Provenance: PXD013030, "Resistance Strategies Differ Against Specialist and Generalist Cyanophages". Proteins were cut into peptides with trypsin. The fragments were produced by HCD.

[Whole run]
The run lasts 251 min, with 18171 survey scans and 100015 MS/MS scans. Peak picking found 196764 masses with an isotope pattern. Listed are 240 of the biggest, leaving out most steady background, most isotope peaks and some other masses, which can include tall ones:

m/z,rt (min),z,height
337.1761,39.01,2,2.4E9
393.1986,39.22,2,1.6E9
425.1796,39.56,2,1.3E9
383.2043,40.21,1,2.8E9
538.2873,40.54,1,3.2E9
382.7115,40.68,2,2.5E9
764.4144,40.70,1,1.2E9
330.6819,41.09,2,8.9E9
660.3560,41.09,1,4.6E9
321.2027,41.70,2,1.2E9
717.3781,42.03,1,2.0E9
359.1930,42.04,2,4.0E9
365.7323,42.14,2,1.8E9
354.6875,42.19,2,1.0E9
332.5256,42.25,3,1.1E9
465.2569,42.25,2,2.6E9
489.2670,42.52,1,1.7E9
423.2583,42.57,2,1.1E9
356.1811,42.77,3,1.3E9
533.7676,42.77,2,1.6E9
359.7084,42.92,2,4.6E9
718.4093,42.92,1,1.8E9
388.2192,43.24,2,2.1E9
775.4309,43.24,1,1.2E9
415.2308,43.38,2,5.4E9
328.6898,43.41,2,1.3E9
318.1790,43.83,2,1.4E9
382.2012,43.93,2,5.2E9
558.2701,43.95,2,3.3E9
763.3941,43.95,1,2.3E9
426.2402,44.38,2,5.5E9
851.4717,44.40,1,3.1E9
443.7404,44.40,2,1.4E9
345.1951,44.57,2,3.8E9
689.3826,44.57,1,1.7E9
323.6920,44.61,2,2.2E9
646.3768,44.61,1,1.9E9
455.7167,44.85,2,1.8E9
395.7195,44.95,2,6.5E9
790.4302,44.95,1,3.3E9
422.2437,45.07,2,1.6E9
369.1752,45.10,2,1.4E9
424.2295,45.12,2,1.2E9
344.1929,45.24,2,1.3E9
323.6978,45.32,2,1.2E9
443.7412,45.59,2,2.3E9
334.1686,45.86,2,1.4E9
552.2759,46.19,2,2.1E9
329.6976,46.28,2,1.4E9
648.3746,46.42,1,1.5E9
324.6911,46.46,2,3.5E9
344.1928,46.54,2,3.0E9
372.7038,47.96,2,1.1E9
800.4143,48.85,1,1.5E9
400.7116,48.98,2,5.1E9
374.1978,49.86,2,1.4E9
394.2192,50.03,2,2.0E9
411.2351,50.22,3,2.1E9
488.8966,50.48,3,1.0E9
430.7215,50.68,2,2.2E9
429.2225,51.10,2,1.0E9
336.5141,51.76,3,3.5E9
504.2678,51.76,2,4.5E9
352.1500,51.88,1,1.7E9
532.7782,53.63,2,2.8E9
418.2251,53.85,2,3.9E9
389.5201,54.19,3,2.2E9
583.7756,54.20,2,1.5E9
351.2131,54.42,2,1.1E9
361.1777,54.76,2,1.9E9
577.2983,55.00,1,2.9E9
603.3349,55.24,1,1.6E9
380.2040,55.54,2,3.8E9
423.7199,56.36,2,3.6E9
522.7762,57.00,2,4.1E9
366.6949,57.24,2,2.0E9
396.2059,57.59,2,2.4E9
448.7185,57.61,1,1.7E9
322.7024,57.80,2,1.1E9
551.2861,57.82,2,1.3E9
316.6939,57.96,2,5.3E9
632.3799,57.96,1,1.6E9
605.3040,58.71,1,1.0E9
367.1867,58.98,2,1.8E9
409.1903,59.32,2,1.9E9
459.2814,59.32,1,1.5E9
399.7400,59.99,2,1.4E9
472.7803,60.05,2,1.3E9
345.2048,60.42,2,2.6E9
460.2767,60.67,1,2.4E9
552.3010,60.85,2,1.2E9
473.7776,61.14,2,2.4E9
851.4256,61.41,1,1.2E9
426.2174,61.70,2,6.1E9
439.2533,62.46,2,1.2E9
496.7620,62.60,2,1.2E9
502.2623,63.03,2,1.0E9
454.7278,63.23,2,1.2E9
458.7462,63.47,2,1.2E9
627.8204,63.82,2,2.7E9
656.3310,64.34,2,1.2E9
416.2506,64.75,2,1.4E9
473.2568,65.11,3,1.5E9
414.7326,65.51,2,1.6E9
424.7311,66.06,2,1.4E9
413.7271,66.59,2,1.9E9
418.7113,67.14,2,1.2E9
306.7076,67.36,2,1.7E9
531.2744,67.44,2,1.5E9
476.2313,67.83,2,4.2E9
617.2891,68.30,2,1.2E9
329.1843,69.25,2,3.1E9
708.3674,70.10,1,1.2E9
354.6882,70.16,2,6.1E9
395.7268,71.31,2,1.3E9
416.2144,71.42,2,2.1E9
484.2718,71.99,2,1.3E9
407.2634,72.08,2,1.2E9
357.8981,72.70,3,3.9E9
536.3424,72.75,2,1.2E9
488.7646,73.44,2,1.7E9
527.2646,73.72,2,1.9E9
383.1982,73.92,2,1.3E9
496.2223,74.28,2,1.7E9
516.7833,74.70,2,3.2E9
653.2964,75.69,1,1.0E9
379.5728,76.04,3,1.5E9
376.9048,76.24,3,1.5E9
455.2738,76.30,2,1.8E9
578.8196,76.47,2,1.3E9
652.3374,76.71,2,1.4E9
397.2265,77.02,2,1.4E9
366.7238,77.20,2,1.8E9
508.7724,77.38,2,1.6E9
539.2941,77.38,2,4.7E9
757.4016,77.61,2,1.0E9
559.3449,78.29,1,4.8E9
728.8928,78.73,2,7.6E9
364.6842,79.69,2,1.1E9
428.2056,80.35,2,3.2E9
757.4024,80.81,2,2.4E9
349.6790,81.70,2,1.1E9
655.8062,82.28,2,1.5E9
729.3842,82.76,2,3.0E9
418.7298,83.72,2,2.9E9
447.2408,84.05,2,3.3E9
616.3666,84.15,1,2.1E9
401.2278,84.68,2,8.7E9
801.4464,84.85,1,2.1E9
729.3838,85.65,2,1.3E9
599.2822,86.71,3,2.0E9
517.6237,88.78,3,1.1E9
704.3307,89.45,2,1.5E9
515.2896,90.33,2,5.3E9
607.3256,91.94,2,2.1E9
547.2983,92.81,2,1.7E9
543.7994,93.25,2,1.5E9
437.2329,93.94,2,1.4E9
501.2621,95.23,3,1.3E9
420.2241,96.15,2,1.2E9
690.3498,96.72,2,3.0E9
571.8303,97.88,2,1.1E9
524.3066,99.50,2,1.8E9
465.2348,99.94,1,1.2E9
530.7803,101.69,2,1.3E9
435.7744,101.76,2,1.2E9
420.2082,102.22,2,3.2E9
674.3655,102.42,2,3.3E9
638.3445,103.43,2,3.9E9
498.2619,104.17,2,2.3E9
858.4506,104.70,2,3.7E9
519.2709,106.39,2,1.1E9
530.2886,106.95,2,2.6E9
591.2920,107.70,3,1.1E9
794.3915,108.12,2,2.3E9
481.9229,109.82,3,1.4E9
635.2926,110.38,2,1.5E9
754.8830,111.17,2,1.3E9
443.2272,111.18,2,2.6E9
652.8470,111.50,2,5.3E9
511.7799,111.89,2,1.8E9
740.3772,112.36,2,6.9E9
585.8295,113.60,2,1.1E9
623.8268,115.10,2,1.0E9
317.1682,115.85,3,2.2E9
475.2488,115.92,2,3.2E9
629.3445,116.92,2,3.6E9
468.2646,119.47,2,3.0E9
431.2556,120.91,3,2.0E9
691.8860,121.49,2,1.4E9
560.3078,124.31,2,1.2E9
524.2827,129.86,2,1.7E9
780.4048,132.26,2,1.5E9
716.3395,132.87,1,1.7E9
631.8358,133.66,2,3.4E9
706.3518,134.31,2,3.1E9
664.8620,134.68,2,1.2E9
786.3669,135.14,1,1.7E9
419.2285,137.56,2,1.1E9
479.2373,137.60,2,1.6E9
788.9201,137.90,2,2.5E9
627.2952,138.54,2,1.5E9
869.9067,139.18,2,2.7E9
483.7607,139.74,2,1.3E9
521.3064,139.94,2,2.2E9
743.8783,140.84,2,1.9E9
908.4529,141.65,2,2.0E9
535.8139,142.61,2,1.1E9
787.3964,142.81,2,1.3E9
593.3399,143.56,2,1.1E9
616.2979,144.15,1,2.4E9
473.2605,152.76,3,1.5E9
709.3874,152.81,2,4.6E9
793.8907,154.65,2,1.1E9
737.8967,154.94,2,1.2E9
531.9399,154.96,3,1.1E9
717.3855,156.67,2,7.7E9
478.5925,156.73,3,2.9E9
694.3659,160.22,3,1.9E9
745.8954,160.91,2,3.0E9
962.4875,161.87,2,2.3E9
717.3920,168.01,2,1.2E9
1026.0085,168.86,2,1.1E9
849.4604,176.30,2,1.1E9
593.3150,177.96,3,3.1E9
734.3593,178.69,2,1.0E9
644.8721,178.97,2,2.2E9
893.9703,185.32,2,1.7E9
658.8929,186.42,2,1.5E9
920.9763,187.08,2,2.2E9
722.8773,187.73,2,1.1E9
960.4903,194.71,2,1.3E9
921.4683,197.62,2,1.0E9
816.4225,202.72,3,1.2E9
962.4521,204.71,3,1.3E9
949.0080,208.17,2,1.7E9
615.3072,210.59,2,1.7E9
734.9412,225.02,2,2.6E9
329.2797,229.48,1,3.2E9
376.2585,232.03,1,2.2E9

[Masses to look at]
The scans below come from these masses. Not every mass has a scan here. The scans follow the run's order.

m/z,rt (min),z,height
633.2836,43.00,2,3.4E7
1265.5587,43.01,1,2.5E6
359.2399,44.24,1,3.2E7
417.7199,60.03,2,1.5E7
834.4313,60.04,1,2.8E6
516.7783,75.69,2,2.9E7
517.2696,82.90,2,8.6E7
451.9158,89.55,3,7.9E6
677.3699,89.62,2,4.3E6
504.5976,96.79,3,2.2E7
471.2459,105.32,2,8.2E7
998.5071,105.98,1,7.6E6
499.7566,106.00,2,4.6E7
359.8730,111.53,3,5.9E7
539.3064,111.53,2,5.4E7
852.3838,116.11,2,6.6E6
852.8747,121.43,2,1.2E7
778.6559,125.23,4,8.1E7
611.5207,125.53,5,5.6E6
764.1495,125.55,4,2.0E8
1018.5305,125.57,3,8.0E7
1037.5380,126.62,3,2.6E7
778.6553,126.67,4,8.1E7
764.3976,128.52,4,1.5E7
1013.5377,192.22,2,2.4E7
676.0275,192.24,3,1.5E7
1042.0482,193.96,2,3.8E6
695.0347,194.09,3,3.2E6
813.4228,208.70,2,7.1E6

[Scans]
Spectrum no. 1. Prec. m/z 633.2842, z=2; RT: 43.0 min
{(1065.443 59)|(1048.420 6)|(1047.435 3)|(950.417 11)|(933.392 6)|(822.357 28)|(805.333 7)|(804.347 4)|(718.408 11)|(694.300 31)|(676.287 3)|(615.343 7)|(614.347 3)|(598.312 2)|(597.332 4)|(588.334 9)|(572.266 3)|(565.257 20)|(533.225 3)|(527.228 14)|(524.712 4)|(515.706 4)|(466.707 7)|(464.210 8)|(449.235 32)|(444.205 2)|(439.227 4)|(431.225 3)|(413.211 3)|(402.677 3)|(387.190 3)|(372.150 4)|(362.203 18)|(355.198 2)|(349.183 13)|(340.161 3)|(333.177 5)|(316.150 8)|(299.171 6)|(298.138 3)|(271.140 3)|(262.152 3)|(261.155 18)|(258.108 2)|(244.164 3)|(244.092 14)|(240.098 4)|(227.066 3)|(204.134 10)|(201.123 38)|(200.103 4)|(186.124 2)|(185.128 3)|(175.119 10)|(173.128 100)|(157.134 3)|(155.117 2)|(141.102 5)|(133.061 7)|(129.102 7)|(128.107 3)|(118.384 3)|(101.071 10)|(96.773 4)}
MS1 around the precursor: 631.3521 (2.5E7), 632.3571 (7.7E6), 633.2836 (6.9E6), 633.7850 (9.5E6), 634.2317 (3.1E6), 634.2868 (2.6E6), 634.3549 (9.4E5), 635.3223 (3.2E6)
Candidate: TVDQQETDSSR (very high, 99%)
Fragment annotation: imm. Q at 101.071, a2 at 173.128, y1 at 175.119, b2 at 201.123, internal QE-H2O at 240.098, internal DQ at 244.092, internal QE at 258.108, y2 at 262.152, b3-H2O at 298.138, b3 at 316.150, y3 at 349.183, internal DQQ at 372.150, y7-H2O++ at 402.677, b4 at 444.205, y4 at 464.210, y8-H2O++ at 466.707, y9-NH3++ at 524.712, y9++ at 533.225, y5 at 565.257, b5 at 572.266, y6-H2O at 676.287, y6 at 694.300, y7-H2O at 804.347, y7-NH3 at 805.333, y7 at 822.357, y8-NH3 at 933.392, y8 at 950.417, y9-H2O at 1047.435, y9-NH3 at 1048.420, y9 at 1065.443

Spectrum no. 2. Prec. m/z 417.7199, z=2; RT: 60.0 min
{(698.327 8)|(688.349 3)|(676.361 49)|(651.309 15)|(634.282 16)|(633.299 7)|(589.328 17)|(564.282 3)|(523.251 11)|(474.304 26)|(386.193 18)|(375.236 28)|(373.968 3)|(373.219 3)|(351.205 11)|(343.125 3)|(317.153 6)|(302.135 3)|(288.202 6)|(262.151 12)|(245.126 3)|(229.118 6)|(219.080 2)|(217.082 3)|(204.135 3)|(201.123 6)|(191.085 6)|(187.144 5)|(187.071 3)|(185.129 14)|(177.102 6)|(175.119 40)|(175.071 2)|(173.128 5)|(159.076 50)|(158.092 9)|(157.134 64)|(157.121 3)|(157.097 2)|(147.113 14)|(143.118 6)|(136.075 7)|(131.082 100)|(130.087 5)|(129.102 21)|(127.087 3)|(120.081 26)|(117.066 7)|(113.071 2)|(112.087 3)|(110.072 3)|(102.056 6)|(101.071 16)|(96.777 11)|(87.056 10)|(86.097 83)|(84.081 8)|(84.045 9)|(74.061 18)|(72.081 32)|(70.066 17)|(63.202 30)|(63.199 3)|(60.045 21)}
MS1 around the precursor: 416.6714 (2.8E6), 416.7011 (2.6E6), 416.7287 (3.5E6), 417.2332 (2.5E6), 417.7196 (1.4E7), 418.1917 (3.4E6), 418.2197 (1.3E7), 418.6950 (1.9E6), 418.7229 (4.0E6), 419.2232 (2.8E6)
Candidate: SASDVLSR (very high, 99%)
Fragment annotation: a1 at 60.045, imm. V at 72.081, imm. L/I at 86.097, imm. R-NH3 at 112.087, a2 at 131.082, y1-NH3 at 158.092, b2 at 159.076, internal LS-CO at 173.128, y1 at 175.119, internal LS at 201.123, y2-NH3 at 245.126, y2 at 262.151, internal SDV at 302.135, b4-H2O at 343.125, y3 at 375.236, y4 at 474.304, y5 at 589.328, y6 at 676.361

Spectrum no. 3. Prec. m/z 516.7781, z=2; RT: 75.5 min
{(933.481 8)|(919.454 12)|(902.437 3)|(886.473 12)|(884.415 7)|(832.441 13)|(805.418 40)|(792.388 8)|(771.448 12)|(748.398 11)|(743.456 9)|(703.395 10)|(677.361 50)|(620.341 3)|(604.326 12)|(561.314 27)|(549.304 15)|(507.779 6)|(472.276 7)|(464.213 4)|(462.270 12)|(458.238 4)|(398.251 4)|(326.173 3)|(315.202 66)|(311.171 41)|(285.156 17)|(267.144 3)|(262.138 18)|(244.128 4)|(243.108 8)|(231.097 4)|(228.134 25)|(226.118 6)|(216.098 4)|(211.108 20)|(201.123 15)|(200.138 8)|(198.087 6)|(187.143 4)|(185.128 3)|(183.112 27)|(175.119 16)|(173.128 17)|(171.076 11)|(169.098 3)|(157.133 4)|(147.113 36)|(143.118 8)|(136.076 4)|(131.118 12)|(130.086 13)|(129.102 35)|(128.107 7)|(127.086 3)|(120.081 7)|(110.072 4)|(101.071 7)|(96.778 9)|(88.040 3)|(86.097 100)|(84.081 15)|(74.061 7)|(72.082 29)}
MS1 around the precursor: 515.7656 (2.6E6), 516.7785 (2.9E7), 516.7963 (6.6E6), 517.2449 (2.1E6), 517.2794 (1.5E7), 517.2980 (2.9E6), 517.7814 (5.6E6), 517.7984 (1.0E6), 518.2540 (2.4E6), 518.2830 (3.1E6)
Candidate: LNGAGASFPAK (very high, 99%)
Fragment annotation: imm. K-NH3 at 84.081, imm. L/I at 86.097, imm. F at 120.081, y1-H2O at 129.102, y1-NH3 at 130.086, y1 at 147.113, internal PA at 169.098, internal GAS-H2O at 198.087, a2 at 200.138, y2-NH3 at 201.123, b2-NH3 at 211.108, internal GAS at 216.098, b2 at 228.134, internal NGA at 243.108, b3-H2O at 267.144, b3 at 285.156, y3 at 315.202, y4 at 462.270, y5 at 549.304, y6 at 620.341, y7 at 677.361, y8 at 748.398, y9 at 805.418, y10-NH3 at 902.437, y10 at 919.454

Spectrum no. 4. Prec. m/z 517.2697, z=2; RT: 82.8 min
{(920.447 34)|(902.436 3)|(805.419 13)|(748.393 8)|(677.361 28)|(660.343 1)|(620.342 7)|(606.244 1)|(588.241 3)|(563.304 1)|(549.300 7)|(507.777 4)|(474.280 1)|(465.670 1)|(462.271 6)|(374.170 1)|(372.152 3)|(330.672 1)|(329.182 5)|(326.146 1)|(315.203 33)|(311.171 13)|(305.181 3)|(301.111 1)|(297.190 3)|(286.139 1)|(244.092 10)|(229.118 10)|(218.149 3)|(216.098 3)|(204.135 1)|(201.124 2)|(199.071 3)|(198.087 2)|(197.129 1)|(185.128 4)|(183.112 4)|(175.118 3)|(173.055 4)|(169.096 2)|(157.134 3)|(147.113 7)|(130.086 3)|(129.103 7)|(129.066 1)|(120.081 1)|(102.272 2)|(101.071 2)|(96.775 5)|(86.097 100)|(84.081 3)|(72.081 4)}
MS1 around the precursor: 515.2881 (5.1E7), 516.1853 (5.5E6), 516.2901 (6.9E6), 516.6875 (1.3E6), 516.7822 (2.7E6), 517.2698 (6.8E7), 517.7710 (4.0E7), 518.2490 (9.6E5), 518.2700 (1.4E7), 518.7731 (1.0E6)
Compared with scan 3, the neutral mass is about 0.98 Da heavier. The peaks in common include that scan's y1, y3, y4, y5, y6, y7, y8 and y9. Moved by the same mass: that scan's b2 to 229.118, b3 to 286.139, y10 to 920.447.
Candidate: LN[+0.9840]GAGASFPAK (very high, 99%)
Fragment annotation: imm. K-NH3 at 84.081, imm. L/I at 86.097, internal GA-CO at 101.071, imm. F at 120.081, internal GA at 129.066, y1-H2O at 129.103, y1-NH3 at 130.086, y1 at 147.113, internal PA at 169.096, internal N[+0.9840]G at 173.055, internal GAS-H2O at 198.087, a2 at 201.124, internal GAS at 216.098, y2 at 218.149, b2 at 229.118, internal N[+0.9840]GA at 244.092, b3 at 286.139, y3-H2O at 297.190, internal N[+0.9840]GAG at 301.111, y3 at 315.203, y7-NH3++ at 330.672, y4 at 462.271, y5 at 549.300, y6 at 620.342, y7 at 677.361, y8 at 748.393, y9 at 805.419, y10-H2O at 902.436, y10 at 920.447

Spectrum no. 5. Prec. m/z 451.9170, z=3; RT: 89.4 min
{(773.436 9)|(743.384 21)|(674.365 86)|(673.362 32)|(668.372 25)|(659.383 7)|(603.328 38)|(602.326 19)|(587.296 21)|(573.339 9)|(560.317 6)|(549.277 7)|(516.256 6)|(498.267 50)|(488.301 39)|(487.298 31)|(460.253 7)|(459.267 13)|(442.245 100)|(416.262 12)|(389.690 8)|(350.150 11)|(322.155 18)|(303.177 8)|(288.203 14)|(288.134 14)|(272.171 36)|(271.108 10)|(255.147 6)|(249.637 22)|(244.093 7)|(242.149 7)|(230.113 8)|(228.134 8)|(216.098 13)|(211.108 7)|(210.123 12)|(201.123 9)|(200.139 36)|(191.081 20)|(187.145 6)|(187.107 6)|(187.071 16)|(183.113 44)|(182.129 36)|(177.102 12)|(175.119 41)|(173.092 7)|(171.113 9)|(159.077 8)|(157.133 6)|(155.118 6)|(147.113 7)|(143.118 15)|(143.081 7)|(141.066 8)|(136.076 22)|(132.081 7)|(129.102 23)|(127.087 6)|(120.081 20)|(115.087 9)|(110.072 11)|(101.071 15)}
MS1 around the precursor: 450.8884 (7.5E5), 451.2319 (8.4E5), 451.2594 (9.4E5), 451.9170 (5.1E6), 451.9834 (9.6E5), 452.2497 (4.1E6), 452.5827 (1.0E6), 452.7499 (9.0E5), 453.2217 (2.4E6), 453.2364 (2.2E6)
Candidate: KAVGC[+57.0215]AVGLPEPR (very high, 99%)
Fragment annotation: y1 at 175.119, b2-H2O at 182.129, b2-NH3 at 183.113, b2 at 200.139, internal AVG at 228.134, y4++ at 249.637, y2-NH3 at 255.147, y2 at 272.171, y4 at 498.267, b5 at 516.256, b6 at 587.296, y6 at 668.372, b8 at 743.384

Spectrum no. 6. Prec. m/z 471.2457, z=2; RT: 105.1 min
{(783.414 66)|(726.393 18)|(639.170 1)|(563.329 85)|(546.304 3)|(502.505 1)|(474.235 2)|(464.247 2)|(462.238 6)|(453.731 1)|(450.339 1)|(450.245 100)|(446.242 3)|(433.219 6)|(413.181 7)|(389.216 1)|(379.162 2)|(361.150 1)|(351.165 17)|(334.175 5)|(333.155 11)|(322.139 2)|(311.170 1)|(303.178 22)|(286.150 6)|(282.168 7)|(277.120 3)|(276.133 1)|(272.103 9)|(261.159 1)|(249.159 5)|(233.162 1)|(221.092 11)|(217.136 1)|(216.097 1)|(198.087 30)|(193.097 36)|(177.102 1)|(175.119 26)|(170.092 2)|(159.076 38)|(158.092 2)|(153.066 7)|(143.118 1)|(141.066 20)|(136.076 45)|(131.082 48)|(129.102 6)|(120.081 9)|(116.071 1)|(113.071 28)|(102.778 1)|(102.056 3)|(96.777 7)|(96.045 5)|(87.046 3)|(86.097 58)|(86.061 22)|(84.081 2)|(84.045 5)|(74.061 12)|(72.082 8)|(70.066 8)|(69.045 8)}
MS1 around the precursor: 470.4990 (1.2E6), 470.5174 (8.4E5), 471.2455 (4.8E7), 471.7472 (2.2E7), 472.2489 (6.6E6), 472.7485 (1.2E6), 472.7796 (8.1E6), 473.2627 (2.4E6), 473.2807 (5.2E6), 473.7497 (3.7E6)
Candidate: GTGYLFQR (very high, 99%)
Fragment annotation: imm. T at 74.061, imm. Q-NH3 at 84.045, imm. L/I at 86.097, imm. F at 120.081, a2 at 131.082, imm. Y at 136.076, b2-H2O at 141.066, y1-NH3 at 158.092, b2 at 159.076, y1 at 175.119, internal GY-CO at 193.097, b3-H2O at 198.087, b3 at 216.097, internal GY at 221.092, internal LF-CO at 233.162, internal LF at 261.159, internal FQ at 276.133, y4++ at 282.168, y2-NH3 at 286.150, y2 at 303.178, internal TGY at 322.139, internal GYL at 334.175, a4 at 351.165, b4-H2O at 361.150, b4 at 379.162, internal LFQ at 389.216, y3-NH3 at 433.219, y3 at 450.245, precursor-H2O++ at 462.238, b5-H2O at 474.235, y4-NH3 at 546.304, y4 at 563.329, y5 at 726.393, y6 at 783.414

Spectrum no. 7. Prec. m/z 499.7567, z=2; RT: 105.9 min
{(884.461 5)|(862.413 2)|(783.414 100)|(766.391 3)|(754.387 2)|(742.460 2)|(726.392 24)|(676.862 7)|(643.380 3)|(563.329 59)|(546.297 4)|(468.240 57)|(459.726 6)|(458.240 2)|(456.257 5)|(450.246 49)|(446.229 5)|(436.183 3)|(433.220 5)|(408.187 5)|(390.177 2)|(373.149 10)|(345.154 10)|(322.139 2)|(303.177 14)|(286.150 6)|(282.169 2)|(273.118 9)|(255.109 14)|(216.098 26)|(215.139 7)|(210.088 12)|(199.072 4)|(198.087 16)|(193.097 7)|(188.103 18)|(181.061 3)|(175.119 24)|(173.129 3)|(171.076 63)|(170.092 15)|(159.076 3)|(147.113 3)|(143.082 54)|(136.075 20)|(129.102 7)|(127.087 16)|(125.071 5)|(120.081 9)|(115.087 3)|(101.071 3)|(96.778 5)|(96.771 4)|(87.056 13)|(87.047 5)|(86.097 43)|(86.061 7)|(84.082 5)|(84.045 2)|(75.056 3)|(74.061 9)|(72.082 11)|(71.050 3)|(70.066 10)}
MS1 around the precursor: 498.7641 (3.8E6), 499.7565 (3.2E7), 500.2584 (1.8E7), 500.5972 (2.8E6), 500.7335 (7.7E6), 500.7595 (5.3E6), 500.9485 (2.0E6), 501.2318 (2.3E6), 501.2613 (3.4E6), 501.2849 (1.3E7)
Compared with scan 6, the neutral mass is about 57.02 Da heavier. The peaks in common include that scan's y1, y2, y3, y4, y4++, y5 and y6. Moved by the same mass: that scan's b2 to 216.098, b3 to 273.118, b4 to 436.183.
Candidate: [+57.0215]-GTGYLFQR (high, 85%)
Fragment annotation: imm. T at 74.061, imm. Q-NH3 at 84.045, imm. L/I at 86.097, a1 at 87.056, imm. Q at 101.071, imm. F at 120.081, imm. Y at 136.075, internal TG at 159.076, y1 at 175.119, a2 at 188.103, b2-H2O at 198.087, b2 at 216.098, b3-H2O at 255.109, b3 at 273.118, y4++ at 282.169, y2-NH3 at 286.150, y2 at 303.177, internal TGY at 322.139, a4 at 408.187, y3-NH3 at 433.220, b4 at 436.183, y3 at 450.246, y4 at 563.329, y5 at 726.392, y6-NH3 at 766.391, y6 at 783.414, y7 at 884.461

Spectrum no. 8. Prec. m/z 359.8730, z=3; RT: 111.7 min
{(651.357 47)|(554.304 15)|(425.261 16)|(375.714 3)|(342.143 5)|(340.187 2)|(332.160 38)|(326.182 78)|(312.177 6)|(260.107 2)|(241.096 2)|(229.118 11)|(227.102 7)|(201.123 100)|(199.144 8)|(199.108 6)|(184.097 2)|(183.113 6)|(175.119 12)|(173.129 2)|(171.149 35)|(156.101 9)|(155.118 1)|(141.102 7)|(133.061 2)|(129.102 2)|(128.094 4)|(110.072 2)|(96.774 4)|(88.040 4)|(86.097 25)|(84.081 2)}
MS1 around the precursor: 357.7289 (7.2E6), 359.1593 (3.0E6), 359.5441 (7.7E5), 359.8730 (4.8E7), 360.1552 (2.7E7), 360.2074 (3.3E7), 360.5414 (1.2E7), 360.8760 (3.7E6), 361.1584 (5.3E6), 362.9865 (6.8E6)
Candidate: DIVVPEIHR (very high, 99%)
Fragment annotation: imm. L/I at 86.097, a1 at 88.040, imm. H at 110.072, internal VV-CO at 171.149, y1 at 175.119, internal PE-CO at 199.108, internal VV at 199.144, a2 at 201.123, internal PE at 227.102, b2 at 229.118, y2 at 312.177, y5++ at 326.182, internal PEI at 340.187, y6++ at 375.714, y3 at 425.261, y4 at 554.304, y5 at 651.357

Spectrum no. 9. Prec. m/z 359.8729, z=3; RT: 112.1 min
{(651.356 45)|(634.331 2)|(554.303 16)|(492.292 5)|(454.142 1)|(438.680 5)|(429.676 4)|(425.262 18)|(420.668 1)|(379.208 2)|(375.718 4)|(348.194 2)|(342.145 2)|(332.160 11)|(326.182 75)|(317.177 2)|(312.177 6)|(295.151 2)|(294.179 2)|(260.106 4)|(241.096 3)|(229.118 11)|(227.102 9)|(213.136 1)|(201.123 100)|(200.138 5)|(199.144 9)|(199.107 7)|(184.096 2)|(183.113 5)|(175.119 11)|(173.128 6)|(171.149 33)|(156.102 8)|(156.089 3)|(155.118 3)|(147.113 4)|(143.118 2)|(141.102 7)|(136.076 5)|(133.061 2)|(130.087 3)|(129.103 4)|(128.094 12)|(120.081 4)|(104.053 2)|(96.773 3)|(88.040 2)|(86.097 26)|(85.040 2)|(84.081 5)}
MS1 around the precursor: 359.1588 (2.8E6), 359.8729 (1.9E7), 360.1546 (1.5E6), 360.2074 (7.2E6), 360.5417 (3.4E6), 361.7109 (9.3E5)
The same precursor as scan 8 and at about the same time. Recurring here: scan 8's b2, y1, y2, y3, y4, y5, y5++ and y6++.
Candidate: DIVVPEIHR (very high, 99%)
Fragment annotation: imm. L/I at 86.097, a1 at 88.040, internal VV-CO at 171.149, y1 at 175.119, internal PE-CO at 199.107, internal VV at 199.144, a2 at 201.123, y3++ at 213.136, internal PE at 227.102, b2 at 229.118, y2-NH3 at 295.151, y2 at 312.177, y5-H2O++ at 317.177, y5++ at 326.182, y6++ at 375.718, y3 at 425.262, y4 at 554.303, y5-NH3 at 634.331, y5 at 651.356

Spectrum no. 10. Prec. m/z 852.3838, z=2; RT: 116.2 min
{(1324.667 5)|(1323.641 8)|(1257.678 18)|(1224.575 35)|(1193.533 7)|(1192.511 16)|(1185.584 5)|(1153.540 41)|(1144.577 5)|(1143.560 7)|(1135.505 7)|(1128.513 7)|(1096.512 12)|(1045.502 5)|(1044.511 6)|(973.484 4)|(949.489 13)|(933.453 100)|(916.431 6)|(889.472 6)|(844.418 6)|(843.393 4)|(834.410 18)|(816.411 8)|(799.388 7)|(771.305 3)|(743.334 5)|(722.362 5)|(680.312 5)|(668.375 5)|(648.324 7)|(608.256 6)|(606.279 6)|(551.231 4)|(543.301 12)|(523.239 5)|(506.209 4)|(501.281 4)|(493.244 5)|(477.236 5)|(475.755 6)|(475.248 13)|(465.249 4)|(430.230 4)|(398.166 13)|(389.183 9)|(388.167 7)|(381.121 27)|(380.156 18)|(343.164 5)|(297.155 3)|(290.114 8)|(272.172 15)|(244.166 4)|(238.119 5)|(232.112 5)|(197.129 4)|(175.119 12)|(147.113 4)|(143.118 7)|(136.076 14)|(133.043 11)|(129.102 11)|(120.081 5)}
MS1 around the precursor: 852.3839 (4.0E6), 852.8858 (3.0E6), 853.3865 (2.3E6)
Candidate: YGC[+57.0215]VAGYPNGTFAGNR (high, 90%)
Fragment annotation: imm. F at 120.081, imm. C(cam) at 133.043, imm. Y at 136.076, y1 at 175.119, b3 at 381.121, internal GC[+57.0215]VA at 388.167, internal AGYP at 389.183, b5 at 551.231, b6 at 608.256, y7 at 722.362, b7 at 771.305, precursor-H2O++ at 843.393, y9-NH3 at 916.431, y9 at 933.453, y10 at 1096.512, y11 at 1153.540, y12 at 1224.575, y13 at 1323.641

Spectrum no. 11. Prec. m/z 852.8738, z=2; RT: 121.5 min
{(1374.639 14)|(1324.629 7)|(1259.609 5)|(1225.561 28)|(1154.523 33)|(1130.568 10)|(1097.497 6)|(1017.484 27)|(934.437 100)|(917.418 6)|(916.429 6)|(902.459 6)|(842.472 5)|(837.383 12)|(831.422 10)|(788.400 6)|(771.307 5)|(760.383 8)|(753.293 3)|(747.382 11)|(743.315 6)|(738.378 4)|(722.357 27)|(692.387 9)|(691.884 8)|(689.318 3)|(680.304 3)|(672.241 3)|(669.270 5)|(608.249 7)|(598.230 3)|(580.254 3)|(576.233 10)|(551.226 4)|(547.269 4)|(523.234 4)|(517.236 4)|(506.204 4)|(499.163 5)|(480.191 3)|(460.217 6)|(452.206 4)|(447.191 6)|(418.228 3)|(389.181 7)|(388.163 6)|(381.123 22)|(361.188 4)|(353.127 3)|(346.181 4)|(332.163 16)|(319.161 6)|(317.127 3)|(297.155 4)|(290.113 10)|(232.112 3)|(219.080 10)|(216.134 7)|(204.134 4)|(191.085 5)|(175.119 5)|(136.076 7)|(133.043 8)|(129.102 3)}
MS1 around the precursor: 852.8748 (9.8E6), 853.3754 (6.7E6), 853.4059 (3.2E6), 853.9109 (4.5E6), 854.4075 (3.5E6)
Against scan 10, this peptide measures about 0.98 Da heavier. Shared peaks include scan 10's b3, b5, b6, b7, y1 and y7. Shifted by that mass: scan 10's y9 to 934.437, y10 to 1097.497, y11 to 1154.523, y12 to 1225.561, y13 to 1324.629.
Candidate: YGC[+57.0215]VAGYPN[+0.9840]GTFAGNR (very high, 99%)
Fragment annotation: imm. C(cam) at 133.043, imm. Y at 136.076, y1 at 175.119, internal GC[+57.0215]V at 317.127, y3 at 346.181, a3 at 353.127, b3 at 381.123, internal GC[+57.0215]VA at 388.163, internal AGYP at 389.181, b4 at 480.191, a5 at 523.234, b5 at 551.226, a6 at 580.254, b6 at 608.249, y7 at 722.357, a7 at 743.315, b7 at 771.307, y8 at 837.383, y9-H2O at 916.429, y9-NH3 at 917.418, y9 at 934.437, y10 at 1097.497, y11 at 1154.523, y12 at 1225.561, y13 at 1324.629

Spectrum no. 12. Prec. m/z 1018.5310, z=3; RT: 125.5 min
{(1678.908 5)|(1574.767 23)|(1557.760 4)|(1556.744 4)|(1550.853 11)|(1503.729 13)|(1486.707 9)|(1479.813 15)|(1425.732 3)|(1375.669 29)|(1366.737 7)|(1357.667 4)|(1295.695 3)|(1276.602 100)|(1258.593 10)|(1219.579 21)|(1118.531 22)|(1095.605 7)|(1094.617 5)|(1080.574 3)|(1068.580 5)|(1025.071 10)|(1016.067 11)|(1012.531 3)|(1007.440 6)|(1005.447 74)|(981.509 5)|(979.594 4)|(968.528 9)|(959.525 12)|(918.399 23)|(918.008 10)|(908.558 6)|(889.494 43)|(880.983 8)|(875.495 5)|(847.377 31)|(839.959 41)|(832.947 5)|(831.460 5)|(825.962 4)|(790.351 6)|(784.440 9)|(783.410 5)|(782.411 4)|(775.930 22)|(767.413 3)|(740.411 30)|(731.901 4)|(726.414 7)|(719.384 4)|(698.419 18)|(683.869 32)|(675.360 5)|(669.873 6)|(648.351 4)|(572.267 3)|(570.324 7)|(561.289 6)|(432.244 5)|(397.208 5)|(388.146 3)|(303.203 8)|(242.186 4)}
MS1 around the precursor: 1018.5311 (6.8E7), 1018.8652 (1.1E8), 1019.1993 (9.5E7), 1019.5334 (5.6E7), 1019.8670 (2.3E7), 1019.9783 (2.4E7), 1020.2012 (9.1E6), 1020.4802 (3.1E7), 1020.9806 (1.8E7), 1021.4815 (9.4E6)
Candidate: IKEQAKPIADSNAIAQVGTISAGNDEEVGK (very high, 99%)
Fragment annotation: b2 at 242.186, y3 at 303.203, internal ADSN at 388.146, internal PIAD at 397.208, y4 at 432.244, y5 at 561.289, b5 at 570.324, b12++ at 648.351, b13-NH3++ at 675.360, b13++ at 683.869, b6 at 698.419, b14-NH3++ at 731.901, b14++ at 740.411, b15-NH3++ at 767.413, b15++ at 775.930, y7 at 790.351, b16++ at 839.959, y8 at 847.377, b17-NH3++ at 880.983, b17++ at 889.494, b8 at 908.558, b18++ at 918.008, b19-H2O++ at 959.525, b19++ at 968.528, b9 at 979.594, y10 at 1005.447, precursor-H2O+++ at 1012.531, b20-H2O++ at 1016.067, b20++ at 1025.071, b21++ at 1068.580, b10 at 1094.617, y11 at 1118.531, y12 at 1219.579, y13-H2O at 1258.593, y13 at 1276.602, b12 at 1295.695, y14-H2O at 1357.667, b13 at 1366.737, y14 at 1375.669, b28++ at 1425.732, b14 at 1479.813, y15-NH3 at 1486.707, y15 at 1503.729, b15 at 1550.853, y16-H2O at 1556.744, y16-H2O isotope at 1557.760, y16 at 1574.767, b16 at 1678.908

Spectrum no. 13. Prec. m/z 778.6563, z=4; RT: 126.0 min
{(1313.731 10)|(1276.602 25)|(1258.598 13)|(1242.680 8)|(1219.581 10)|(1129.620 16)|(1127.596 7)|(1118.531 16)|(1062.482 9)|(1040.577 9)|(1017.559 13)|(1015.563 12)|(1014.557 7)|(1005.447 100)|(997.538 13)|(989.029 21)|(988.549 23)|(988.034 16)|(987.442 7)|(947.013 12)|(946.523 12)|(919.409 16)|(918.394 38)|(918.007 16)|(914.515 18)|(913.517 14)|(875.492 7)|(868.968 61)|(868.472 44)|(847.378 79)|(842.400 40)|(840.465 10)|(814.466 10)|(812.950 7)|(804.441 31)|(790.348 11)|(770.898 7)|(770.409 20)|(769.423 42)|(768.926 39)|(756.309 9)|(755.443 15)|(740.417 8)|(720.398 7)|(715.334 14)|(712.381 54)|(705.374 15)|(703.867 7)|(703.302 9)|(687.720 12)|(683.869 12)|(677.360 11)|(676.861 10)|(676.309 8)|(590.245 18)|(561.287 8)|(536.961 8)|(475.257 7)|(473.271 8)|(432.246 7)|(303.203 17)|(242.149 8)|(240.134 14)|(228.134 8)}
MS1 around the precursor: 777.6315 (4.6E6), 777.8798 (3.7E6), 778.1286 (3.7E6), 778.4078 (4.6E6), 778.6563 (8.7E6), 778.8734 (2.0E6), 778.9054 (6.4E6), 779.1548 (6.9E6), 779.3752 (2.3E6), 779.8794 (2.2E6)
Candidate: IK[+58.0055]EQAKPIADSNAIAQVGTISAGNDEEVGK (very low, 15%); or IKEQAK[+58.0055]PIADSNAIAQVGTISAGNDEEVGK (very low, 15%)
The peaks do not settle the modification site.
Fragment annotation (first sequence): internal QV at 228.134, y3 at 303.203, y4 at 432.246, b15+++ at 536.961, y5 at 561.287, y6 at 676.309, b12++ at 677.360, b13-H2O++ at 703.867, b14++ at 769.423, y7 at 790.348, y8 at 847.378, b16++ at 868.968, b18++ at 947.013, y10-H2O at 987.442, b19-NH3++ at 989.029, b19++ at 997.538, y10 at 1005.447, y11 at 1118.531, y12 at 1219.581, y13-H2O at 1258.598, y13 at 1276.602

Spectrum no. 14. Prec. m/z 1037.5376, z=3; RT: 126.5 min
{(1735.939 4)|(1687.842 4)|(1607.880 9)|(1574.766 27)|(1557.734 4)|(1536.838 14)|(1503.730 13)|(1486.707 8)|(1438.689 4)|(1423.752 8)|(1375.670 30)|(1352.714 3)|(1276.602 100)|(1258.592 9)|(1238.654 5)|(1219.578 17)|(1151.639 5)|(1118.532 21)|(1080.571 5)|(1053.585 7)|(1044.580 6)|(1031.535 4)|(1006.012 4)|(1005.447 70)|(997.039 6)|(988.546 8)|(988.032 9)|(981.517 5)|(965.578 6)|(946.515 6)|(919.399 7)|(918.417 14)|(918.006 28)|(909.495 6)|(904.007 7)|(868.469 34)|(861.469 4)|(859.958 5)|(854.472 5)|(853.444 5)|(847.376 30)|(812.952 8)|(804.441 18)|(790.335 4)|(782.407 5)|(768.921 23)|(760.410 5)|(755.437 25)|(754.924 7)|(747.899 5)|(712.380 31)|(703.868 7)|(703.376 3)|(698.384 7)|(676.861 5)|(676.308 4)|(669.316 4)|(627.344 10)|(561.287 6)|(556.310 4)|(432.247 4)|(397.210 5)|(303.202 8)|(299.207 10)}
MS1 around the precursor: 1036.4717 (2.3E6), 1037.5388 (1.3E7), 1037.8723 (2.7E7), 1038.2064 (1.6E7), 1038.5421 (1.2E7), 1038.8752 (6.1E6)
Candidate: [+57.0215]-IKEQAKPIADSNAIAQVGTISAGNDEEVGK (low, 45%); or IK[+57.0215]EQAKPIADSNAIAQVGTISAGNDEEVGK (very low, 20%)
The peaks do not settle the modification site.
Fragment annotation (first sequence): b2 at 299.207, y3 at 303.202, internal PIAD at 397.210, y4 at 432.247, b4 at 556.310, y5 at 561.287, b5 at 627.344, y6 at 676.308, b12++ at 676.861, b13-H2O++ at 703.376, b13-NH3++ at 703.868, b13++ at 712.380, b6 at 755.437, b14-NH3++ at 760.410, b14++ at 768.921, b15++ at 804.441, y8 at 847.376, b16-NH3++ at 859.958, b16++ at 868.469, b17-NH3++ at 909.495, b17++ at 918.006, y9 at 918.417, b18++ at 946.515, b8 at 965.578, b19-H2O++ at 988.032, b19++ at 997.039, y10 at 1005.447, precursor-H2O+++ at 1031.535, b20-H2O++ at 1044.580, b20++ at 1053.585, y11 at 1118.532, b10 at 1151.639, y12 at 1219.578, y13-H2O at 1258.592, y13 at 1276.602, b12 at 1352.714, y14 at 1375.670, b13 at 1423.752, y15-NH3 at 1486.707, y15 at 1503.730, b14 at 1536.838, y16-NH3 at 1557.734, y16 at 1574.766, b15 at 1607.880, y17 at 1687.842, b16 at 1735.939

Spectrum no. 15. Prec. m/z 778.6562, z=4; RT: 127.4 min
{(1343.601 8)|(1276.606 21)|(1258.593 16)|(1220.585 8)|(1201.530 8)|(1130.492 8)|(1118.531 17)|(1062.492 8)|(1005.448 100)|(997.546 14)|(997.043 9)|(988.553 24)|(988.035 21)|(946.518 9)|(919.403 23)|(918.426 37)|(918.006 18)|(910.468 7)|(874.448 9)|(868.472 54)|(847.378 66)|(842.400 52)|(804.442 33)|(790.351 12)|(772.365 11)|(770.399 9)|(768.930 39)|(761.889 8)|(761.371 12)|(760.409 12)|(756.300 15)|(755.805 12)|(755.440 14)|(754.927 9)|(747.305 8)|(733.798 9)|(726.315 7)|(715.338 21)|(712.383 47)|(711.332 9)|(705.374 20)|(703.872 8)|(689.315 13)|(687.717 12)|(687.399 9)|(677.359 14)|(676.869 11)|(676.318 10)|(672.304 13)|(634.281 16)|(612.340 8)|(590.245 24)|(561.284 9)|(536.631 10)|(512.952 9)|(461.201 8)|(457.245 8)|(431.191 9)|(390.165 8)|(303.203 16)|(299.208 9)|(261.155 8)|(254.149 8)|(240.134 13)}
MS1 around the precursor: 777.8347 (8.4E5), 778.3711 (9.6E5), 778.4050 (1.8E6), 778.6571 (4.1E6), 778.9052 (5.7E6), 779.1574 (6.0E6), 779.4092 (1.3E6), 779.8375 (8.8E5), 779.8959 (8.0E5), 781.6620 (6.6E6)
Candidate: IK[+58.0055]EQAKPIADSNAIAQVGTISAGNDEEVGK (very low, 20%); or IKEQAK[+58.0055]PIADSNAIAQVGTISAGNDEEVGK (very low, 15%)
The peaks do not settle the modification site.
Fragment annotation (first sequence): y3 at 303.203, internal EQAK at 457.245, y5 at 561.284, y6 at 676.318, b12++ at 677.359, b13-H2O++ at 703.872, b14-H2O++ at 760.409, y7 at 790.351, y8 at 847.378, y9 at 918.426, b19++ at 997.546, y10 at 1005.448, y11 at 1118.531, y13-H2O at 1258.593, y13 at 1276.606

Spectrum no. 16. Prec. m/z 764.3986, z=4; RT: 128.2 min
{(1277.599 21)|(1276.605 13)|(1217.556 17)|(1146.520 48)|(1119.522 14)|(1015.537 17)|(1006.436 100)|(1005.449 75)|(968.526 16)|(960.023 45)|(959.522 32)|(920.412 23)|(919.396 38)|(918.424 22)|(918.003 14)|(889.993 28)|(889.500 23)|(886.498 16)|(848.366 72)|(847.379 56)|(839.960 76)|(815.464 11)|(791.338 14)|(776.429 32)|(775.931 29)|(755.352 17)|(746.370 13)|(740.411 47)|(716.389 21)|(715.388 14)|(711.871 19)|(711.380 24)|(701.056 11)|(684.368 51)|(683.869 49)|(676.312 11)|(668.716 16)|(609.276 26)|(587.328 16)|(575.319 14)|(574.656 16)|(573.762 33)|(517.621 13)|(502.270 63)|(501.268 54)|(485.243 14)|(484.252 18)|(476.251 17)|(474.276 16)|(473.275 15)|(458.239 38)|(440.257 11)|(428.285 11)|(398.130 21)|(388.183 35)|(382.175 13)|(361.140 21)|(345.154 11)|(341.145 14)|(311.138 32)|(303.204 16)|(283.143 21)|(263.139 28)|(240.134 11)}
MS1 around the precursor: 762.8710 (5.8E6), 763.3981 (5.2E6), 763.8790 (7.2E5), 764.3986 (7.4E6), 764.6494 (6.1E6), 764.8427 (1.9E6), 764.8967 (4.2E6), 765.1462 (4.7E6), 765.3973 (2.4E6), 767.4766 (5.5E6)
Compared with scan 12, the neutral mass is about 0.99 Da heavier. Recurring here: that scan's b13++, b14++, b15++, b16++, b17++, b18++, b19++ and y3. Moved by the same mass: that scan's y7 to 791.338, y8 to 848.366, y10 to 1006.436, y11 to 1119.522, y13 to 1277.599.
Candidate: IKEQAKPIADSNAIAQVGTISAGN[+0.9840]DEEVGK (moderate, 65%); or IKEQAKPIADSNAIAQVGTISAGNDEEVGK as its M+1 isotope (very low, 25%)
Deamidation and a 13C precursor both add about 1 Da.
Fragment annotation (first sequence): y3 at 303.204, b15+++ at 517.621, y6 at 676.312, b13++ at 683.869, b13++ isotope at 684.368, b14++ at 740.411, b15++ at 775.931, b15++ isotope at 776.429, y7 at 791.338, b16++ at 839.960, y8 at 848.366, b17++ at 889.500, b17++ isotope at 889.993, b18++ at 918.003, y9 at 919.396, b19-H2O++ at 959.522, b19-NH3++ at 960.023, b19++ at 968.526, y10 at 1006.436, y11 at 1119.522, y13 at 1277.599

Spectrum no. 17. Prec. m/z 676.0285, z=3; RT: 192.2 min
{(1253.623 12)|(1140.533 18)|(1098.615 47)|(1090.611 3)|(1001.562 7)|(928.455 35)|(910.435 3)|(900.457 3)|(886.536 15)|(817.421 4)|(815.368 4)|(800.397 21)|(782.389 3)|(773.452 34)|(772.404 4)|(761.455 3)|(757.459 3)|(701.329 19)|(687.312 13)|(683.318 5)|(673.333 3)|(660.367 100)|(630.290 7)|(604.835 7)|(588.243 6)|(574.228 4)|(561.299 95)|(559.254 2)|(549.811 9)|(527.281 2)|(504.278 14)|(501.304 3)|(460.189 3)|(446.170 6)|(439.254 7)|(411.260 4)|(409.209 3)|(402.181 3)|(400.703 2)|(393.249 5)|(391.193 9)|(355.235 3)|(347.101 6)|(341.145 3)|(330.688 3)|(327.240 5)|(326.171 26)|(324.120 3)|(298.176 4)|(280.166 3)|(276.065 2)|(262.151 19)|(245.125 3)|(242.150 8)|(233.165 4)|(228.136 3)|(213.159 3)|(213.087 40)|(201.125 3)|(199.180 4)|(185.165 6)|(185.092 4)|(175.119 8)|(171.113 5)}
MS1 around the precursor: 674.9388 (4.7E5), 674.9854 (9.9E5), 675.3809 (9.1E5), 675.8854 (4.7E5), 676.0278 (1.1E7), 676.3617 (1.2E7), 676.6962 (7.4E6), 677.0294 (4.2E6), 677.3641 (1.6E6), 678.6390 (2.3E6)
Candidate: LGAIC[+57.0215]DAVQPDLIVGIESR (very high, 99%)
Fragment annotation: b2 at 171.113, y1 at 175.119, internal PD-CO at 185.092, internal IV-CO at 185.165, internal PD at 213.087, internal IV at 213.159, internal VQ at 228.136, b3 at 242.150, y2-NH3 at 245.125, y2 at 262.151, internal C[+57.0215]D at 276.065, internal PDL at 326.171, a4 at 327.240, y6++ at 330.688, internal QPD at 341.145, internal C[+57.0215]DA at 347.101, b4 at 355.235, y3 at 391.193, internal GAIC[+57.0215] at 402.181, internal PDLI at 439.254, internal C[+57.0215]DAV at 446.170, internal AIC[+57.0215]D at 460.189, y4 at 504.278, y10++ at 549.811, y5 at 561.299, y11-H2O++ at 604.835, b6 at 630.290, y6 at 660.367, a7 at 673.333, b7-H2O at 683.318, b7 at 701.329, a8 at 772.404, y7 at 773.452, b8-H2O at 782.389, b8 at 800.397, y8 at 886.536, a9 at 900.457, b9 at 928.455, y9 at 1001.562, y10 at 1098.615, b11 at 1140.533, b12 at 1253.623

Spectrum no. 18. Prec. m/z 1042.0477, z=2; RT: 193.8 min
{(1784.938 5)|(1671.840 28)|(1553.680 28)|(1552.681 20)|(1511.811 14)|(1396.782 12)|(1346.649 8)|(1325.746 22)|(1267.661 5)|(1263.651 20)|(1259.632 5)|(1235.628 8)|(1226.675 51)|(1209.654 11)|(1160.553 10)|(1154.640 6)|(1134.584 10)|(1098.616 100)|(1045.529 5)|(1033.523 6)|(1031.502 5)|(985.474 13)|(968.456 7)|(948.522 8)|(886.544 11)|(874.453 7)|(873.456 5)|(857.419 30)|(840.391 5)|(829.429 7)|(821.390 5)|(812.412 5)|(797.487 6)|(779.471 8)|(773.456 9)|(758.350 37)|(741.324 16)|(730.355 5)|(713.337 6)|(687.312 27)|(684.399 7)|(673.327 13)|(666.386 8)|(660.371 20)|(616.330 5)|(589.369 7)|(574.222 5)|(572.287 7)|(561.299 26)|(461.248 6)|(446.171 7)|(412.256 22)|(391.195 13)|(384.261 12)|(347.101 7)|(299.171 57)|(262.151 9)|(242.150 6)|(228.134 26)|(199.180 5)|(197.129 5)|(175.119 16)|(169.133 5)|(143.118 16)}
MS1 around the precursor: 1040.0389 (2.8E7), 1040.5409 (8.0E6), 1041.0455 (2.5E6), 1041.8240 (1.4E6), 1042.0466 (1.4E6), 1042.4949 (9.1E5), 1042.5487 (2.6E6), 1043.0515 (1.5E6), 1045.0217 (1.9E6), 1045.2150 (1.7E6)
Against scan 17, the neutral mass is about 57.02 Da heavier. Recurring here: that scan's y1, y2, y3, y5, y6, y7, y8 and y10. Shifted by that mass: that scan's b2 to 228.134, b3 to 299.171, b4 to 412.256, b6 to 687.312, b7 to 758.350.
Candidate: [+57.0215]-LGAIC[+57.0215]DAVQPDLIVGIESR (moderate, 70%)
Fragment annotation: a1 at 143.118, y1 at 175.119, b2 at 228.134, internal GAI at 242.150, y2 at 262.151, b3 at 299.171, internal C[+57.0215]DA at 347.101, a4 at 384.261, y3 at 391.195, b4 at 412.256, internal C[+57.0215]DAV at 446.171, y5 at 561.299, b5 at 572.287, y6 at 660.371, b6 at 687.312, a7 at 730.355, b7 at 758.350, y7 at 773.456, a8 at 829.429, b8 at 857.419, y8 at 886.544, b9-NH3 at 968.456, b9 at 985.474, y10 at 1098.616, y11-NH3 at 1209.654, y11 at 1226.675, y12 at 1325.746, y13 at 1396.782, y14 at 1511.811, y15 at 1671.840, y16 at 1784.938

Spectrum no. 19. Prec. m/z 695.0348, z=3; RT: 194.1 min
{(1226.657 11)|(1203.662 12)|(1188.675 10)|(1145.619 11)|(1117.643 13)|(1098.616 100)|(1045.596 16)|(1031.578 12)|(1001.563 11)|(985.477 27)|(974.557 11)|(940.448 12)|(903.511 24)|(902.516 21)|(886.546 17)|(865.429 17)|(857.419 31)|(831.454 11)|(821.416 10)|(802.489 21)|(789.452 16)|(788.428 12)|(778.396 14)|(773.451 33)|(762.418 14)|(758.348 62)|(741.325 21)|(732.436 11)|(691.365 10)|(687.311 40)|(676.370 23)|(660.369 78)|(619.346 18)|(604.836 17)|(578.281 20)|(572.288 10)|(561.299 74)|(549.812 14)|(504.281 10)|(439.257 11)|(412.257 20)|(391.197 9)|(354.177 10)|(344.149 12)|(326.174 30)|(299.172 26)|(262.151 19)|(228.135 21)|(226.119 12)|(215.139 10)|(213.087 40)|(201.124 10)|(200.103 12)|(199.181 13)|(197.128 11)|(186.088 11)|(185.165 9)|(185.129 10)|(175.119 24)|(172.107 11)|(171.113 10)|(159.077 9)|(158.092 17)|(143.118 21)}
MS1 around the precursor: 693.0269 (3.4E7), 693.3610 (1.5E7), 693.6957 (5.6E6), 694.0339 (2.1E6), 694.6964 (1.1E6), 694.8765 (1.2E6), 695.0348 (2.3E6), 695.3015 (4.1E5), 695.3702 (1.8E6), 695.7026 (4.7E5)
Compared with scan 17, this peptide measures about 57.02 Da heavier. Shared peaks include that scan's y3, y4, y5, y6, y7, y9, y10 and y10++. Moved by the same mass: scan 17's b2 to 228.135, b3 to 299.172, b4 to 412.257, b6 to 687.311, b7 to 758.348.
Candidate: [+57.0215]-LGAIC[+57.0215]DAVQPDLIVGIESR (high, 90%)
Fragment annotation: a1 at 143.118, y1-NH3 at 158.092, b1 at 171.113, y1 at 175.119, internal AI at 185.129, internal PD at 213.087, internal QP at 226.119, b2 at 228.135, y2 at 262.151, b3 at 299.172, y3 at 391.197, b4 at 412.257, internal PDLI at 439.257, y4 at 504.281, y10++ at 549.812, y5 at 561.299, b5 at 572.288, y11-H2O++ at 604.836, y6 at 660.369, b6 at 687.311, b7 at 758.348, y7 at 773.451, b8 at 857.419, b9 at 985.477, y9 at 1001.563, y10 at 1098.616

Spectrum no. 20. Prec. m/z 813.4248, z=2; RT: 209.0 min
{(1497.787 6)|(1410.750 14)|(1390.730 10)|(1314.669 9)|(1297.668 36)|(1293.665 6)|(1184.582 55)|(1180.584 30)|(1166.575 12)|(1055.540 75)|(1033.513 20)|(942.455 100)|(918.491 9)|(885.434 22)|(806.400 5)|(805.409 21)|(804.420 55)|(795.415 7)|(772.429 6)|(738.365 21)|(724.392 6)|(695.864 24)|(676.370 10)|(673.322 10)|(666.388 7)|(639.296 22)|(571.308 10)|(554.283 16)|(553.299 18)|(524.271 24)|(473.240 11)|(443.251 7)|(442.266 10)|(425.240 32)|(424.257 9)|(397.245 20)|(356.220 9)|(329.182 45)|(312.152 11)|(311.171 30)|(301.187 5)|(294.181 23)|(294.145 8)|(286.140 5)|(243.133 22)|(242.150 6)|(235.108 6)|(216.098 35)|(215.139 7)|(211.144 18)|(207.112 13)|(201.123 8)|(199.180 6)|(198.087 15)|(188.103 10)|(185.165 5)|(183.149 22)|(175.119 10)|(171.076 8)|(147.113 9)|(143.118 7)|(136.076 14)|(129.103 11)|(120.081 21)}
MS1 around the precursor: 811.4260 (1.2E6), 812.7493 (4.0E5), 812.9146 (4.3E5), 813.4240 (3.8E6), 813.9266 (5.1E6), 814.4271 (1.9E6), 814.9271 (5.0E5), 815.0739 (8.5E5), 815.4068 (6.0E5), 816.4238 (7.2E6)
Candidate: QSLLELGFVDTEFK (very high, 99%)
Fragment annotation: imm. F at 120.081, y1-H2O at 129.103, y1 at 147.113, a2 at 188.103, b2-H2O at 198.087, internal SL at 201.123, internal LE-CO at 215.139, b2 at 216.098, internal LE at 243.133, y2 at 294.181, a3 at 301.187, b3-H2O at 311.171, b3-NH3 at 312.152, b3 at 329.182, internal LLE at 356.220, b4-H2O at 424.257, b4-NH3 at 425.240, b4 at 442.266, internal SLLE at 443.251, y4 at 524.271, b5-H2O at 553.299, b5-NH3 at 554.283, b5 at 571.308, y5 at 639.296, b6-H2O at 666.388, b7-NH3 at 724.392, y6 at 738.365, precursor-H2O++ at 804.420, y7 at 885.434, y8 at 942.455, y9 at 1055.540, y10-H2O at 1166.575, y10 at 1184.582, y11 at 1297.668, y12 at 1410.750, y13 at 1497.787

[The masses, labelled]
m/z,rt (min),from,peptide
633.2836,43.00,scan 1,TVDQQETDSSR
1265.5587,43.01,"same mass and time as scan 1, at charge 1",TVDQQETDSSR
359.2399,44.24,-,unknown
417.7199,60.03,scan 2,SASDVLSR
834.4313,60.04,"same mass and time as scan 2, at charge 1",SASDVLSR
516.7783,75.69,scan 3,LNGAGASFPAK
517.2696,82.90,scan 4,LN[+0.9840]GAGASFPAK
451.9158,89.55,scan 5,KAVGC[+57.0215]AVGLPEPR
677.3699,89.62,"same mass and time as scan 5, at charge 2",KAVGC[+57.0215]AVGLPEPR
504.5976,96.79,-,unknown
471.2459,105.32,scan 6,GTGYLFQR
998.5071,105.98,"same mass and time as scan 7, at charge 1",[+57.0215]-GTGYLFQR
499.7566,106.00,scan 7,[+57.0215]-GTGYLFQR
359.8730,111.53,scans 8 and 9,DIVVPEIHR
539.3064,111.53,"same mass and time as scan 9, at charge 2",DIVVPEIHR
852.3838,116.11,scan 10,YGC[+57.0215]VAGYPNGTFAGNR
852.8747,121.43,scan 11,YGC[+57.0215]VAGYPN[+0.9840]GTFAGNR
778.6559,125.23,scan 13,IK[+58.0055]EQAKPIADSNAIAQVGTISAGNDEEVGK (only a guess)
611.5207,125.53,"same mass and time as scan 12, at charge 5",IKEQAKPIADSNAIAQVGTISAGNDEEVGK
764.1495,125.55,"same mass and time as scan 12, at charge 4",IKEQAKPIADSNAIAQVGTISAGNDEEVGK
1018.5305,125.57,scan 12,IKEQAKPIADSNAIAQVGTISAGNDEEVGK
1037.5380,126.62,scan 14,[+57.0215]-IKEQAKPIADSNAIAQVGTISAGNDEEVGK (only a guess)
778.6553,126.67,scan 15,IK[+58.0055]EQAKPIADSNAIAQVGTISAGNDEEVGK (only a guess)
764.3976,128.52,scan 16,IKEQAKPIADSNAIAQVGTISAGN[+0.9840]DEEVGK (uncertain)
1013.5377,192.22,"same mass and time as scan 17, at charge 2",LGAIC[+57.0215]DAVQPDLIVGIESR
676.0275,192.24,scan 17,LGAIC[+57.0215]DAVQPDLIVGIESR
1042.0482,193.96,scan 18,[+57.0215]-LGAIC[+57.0215]DAVQPDLIVGIESR (uncertain)
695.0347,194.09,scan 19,[+57.0215]-LGAIC[+57.0215]DAVQPDLIVGIESR
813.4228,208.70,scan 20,QSLLELGFVDTEFK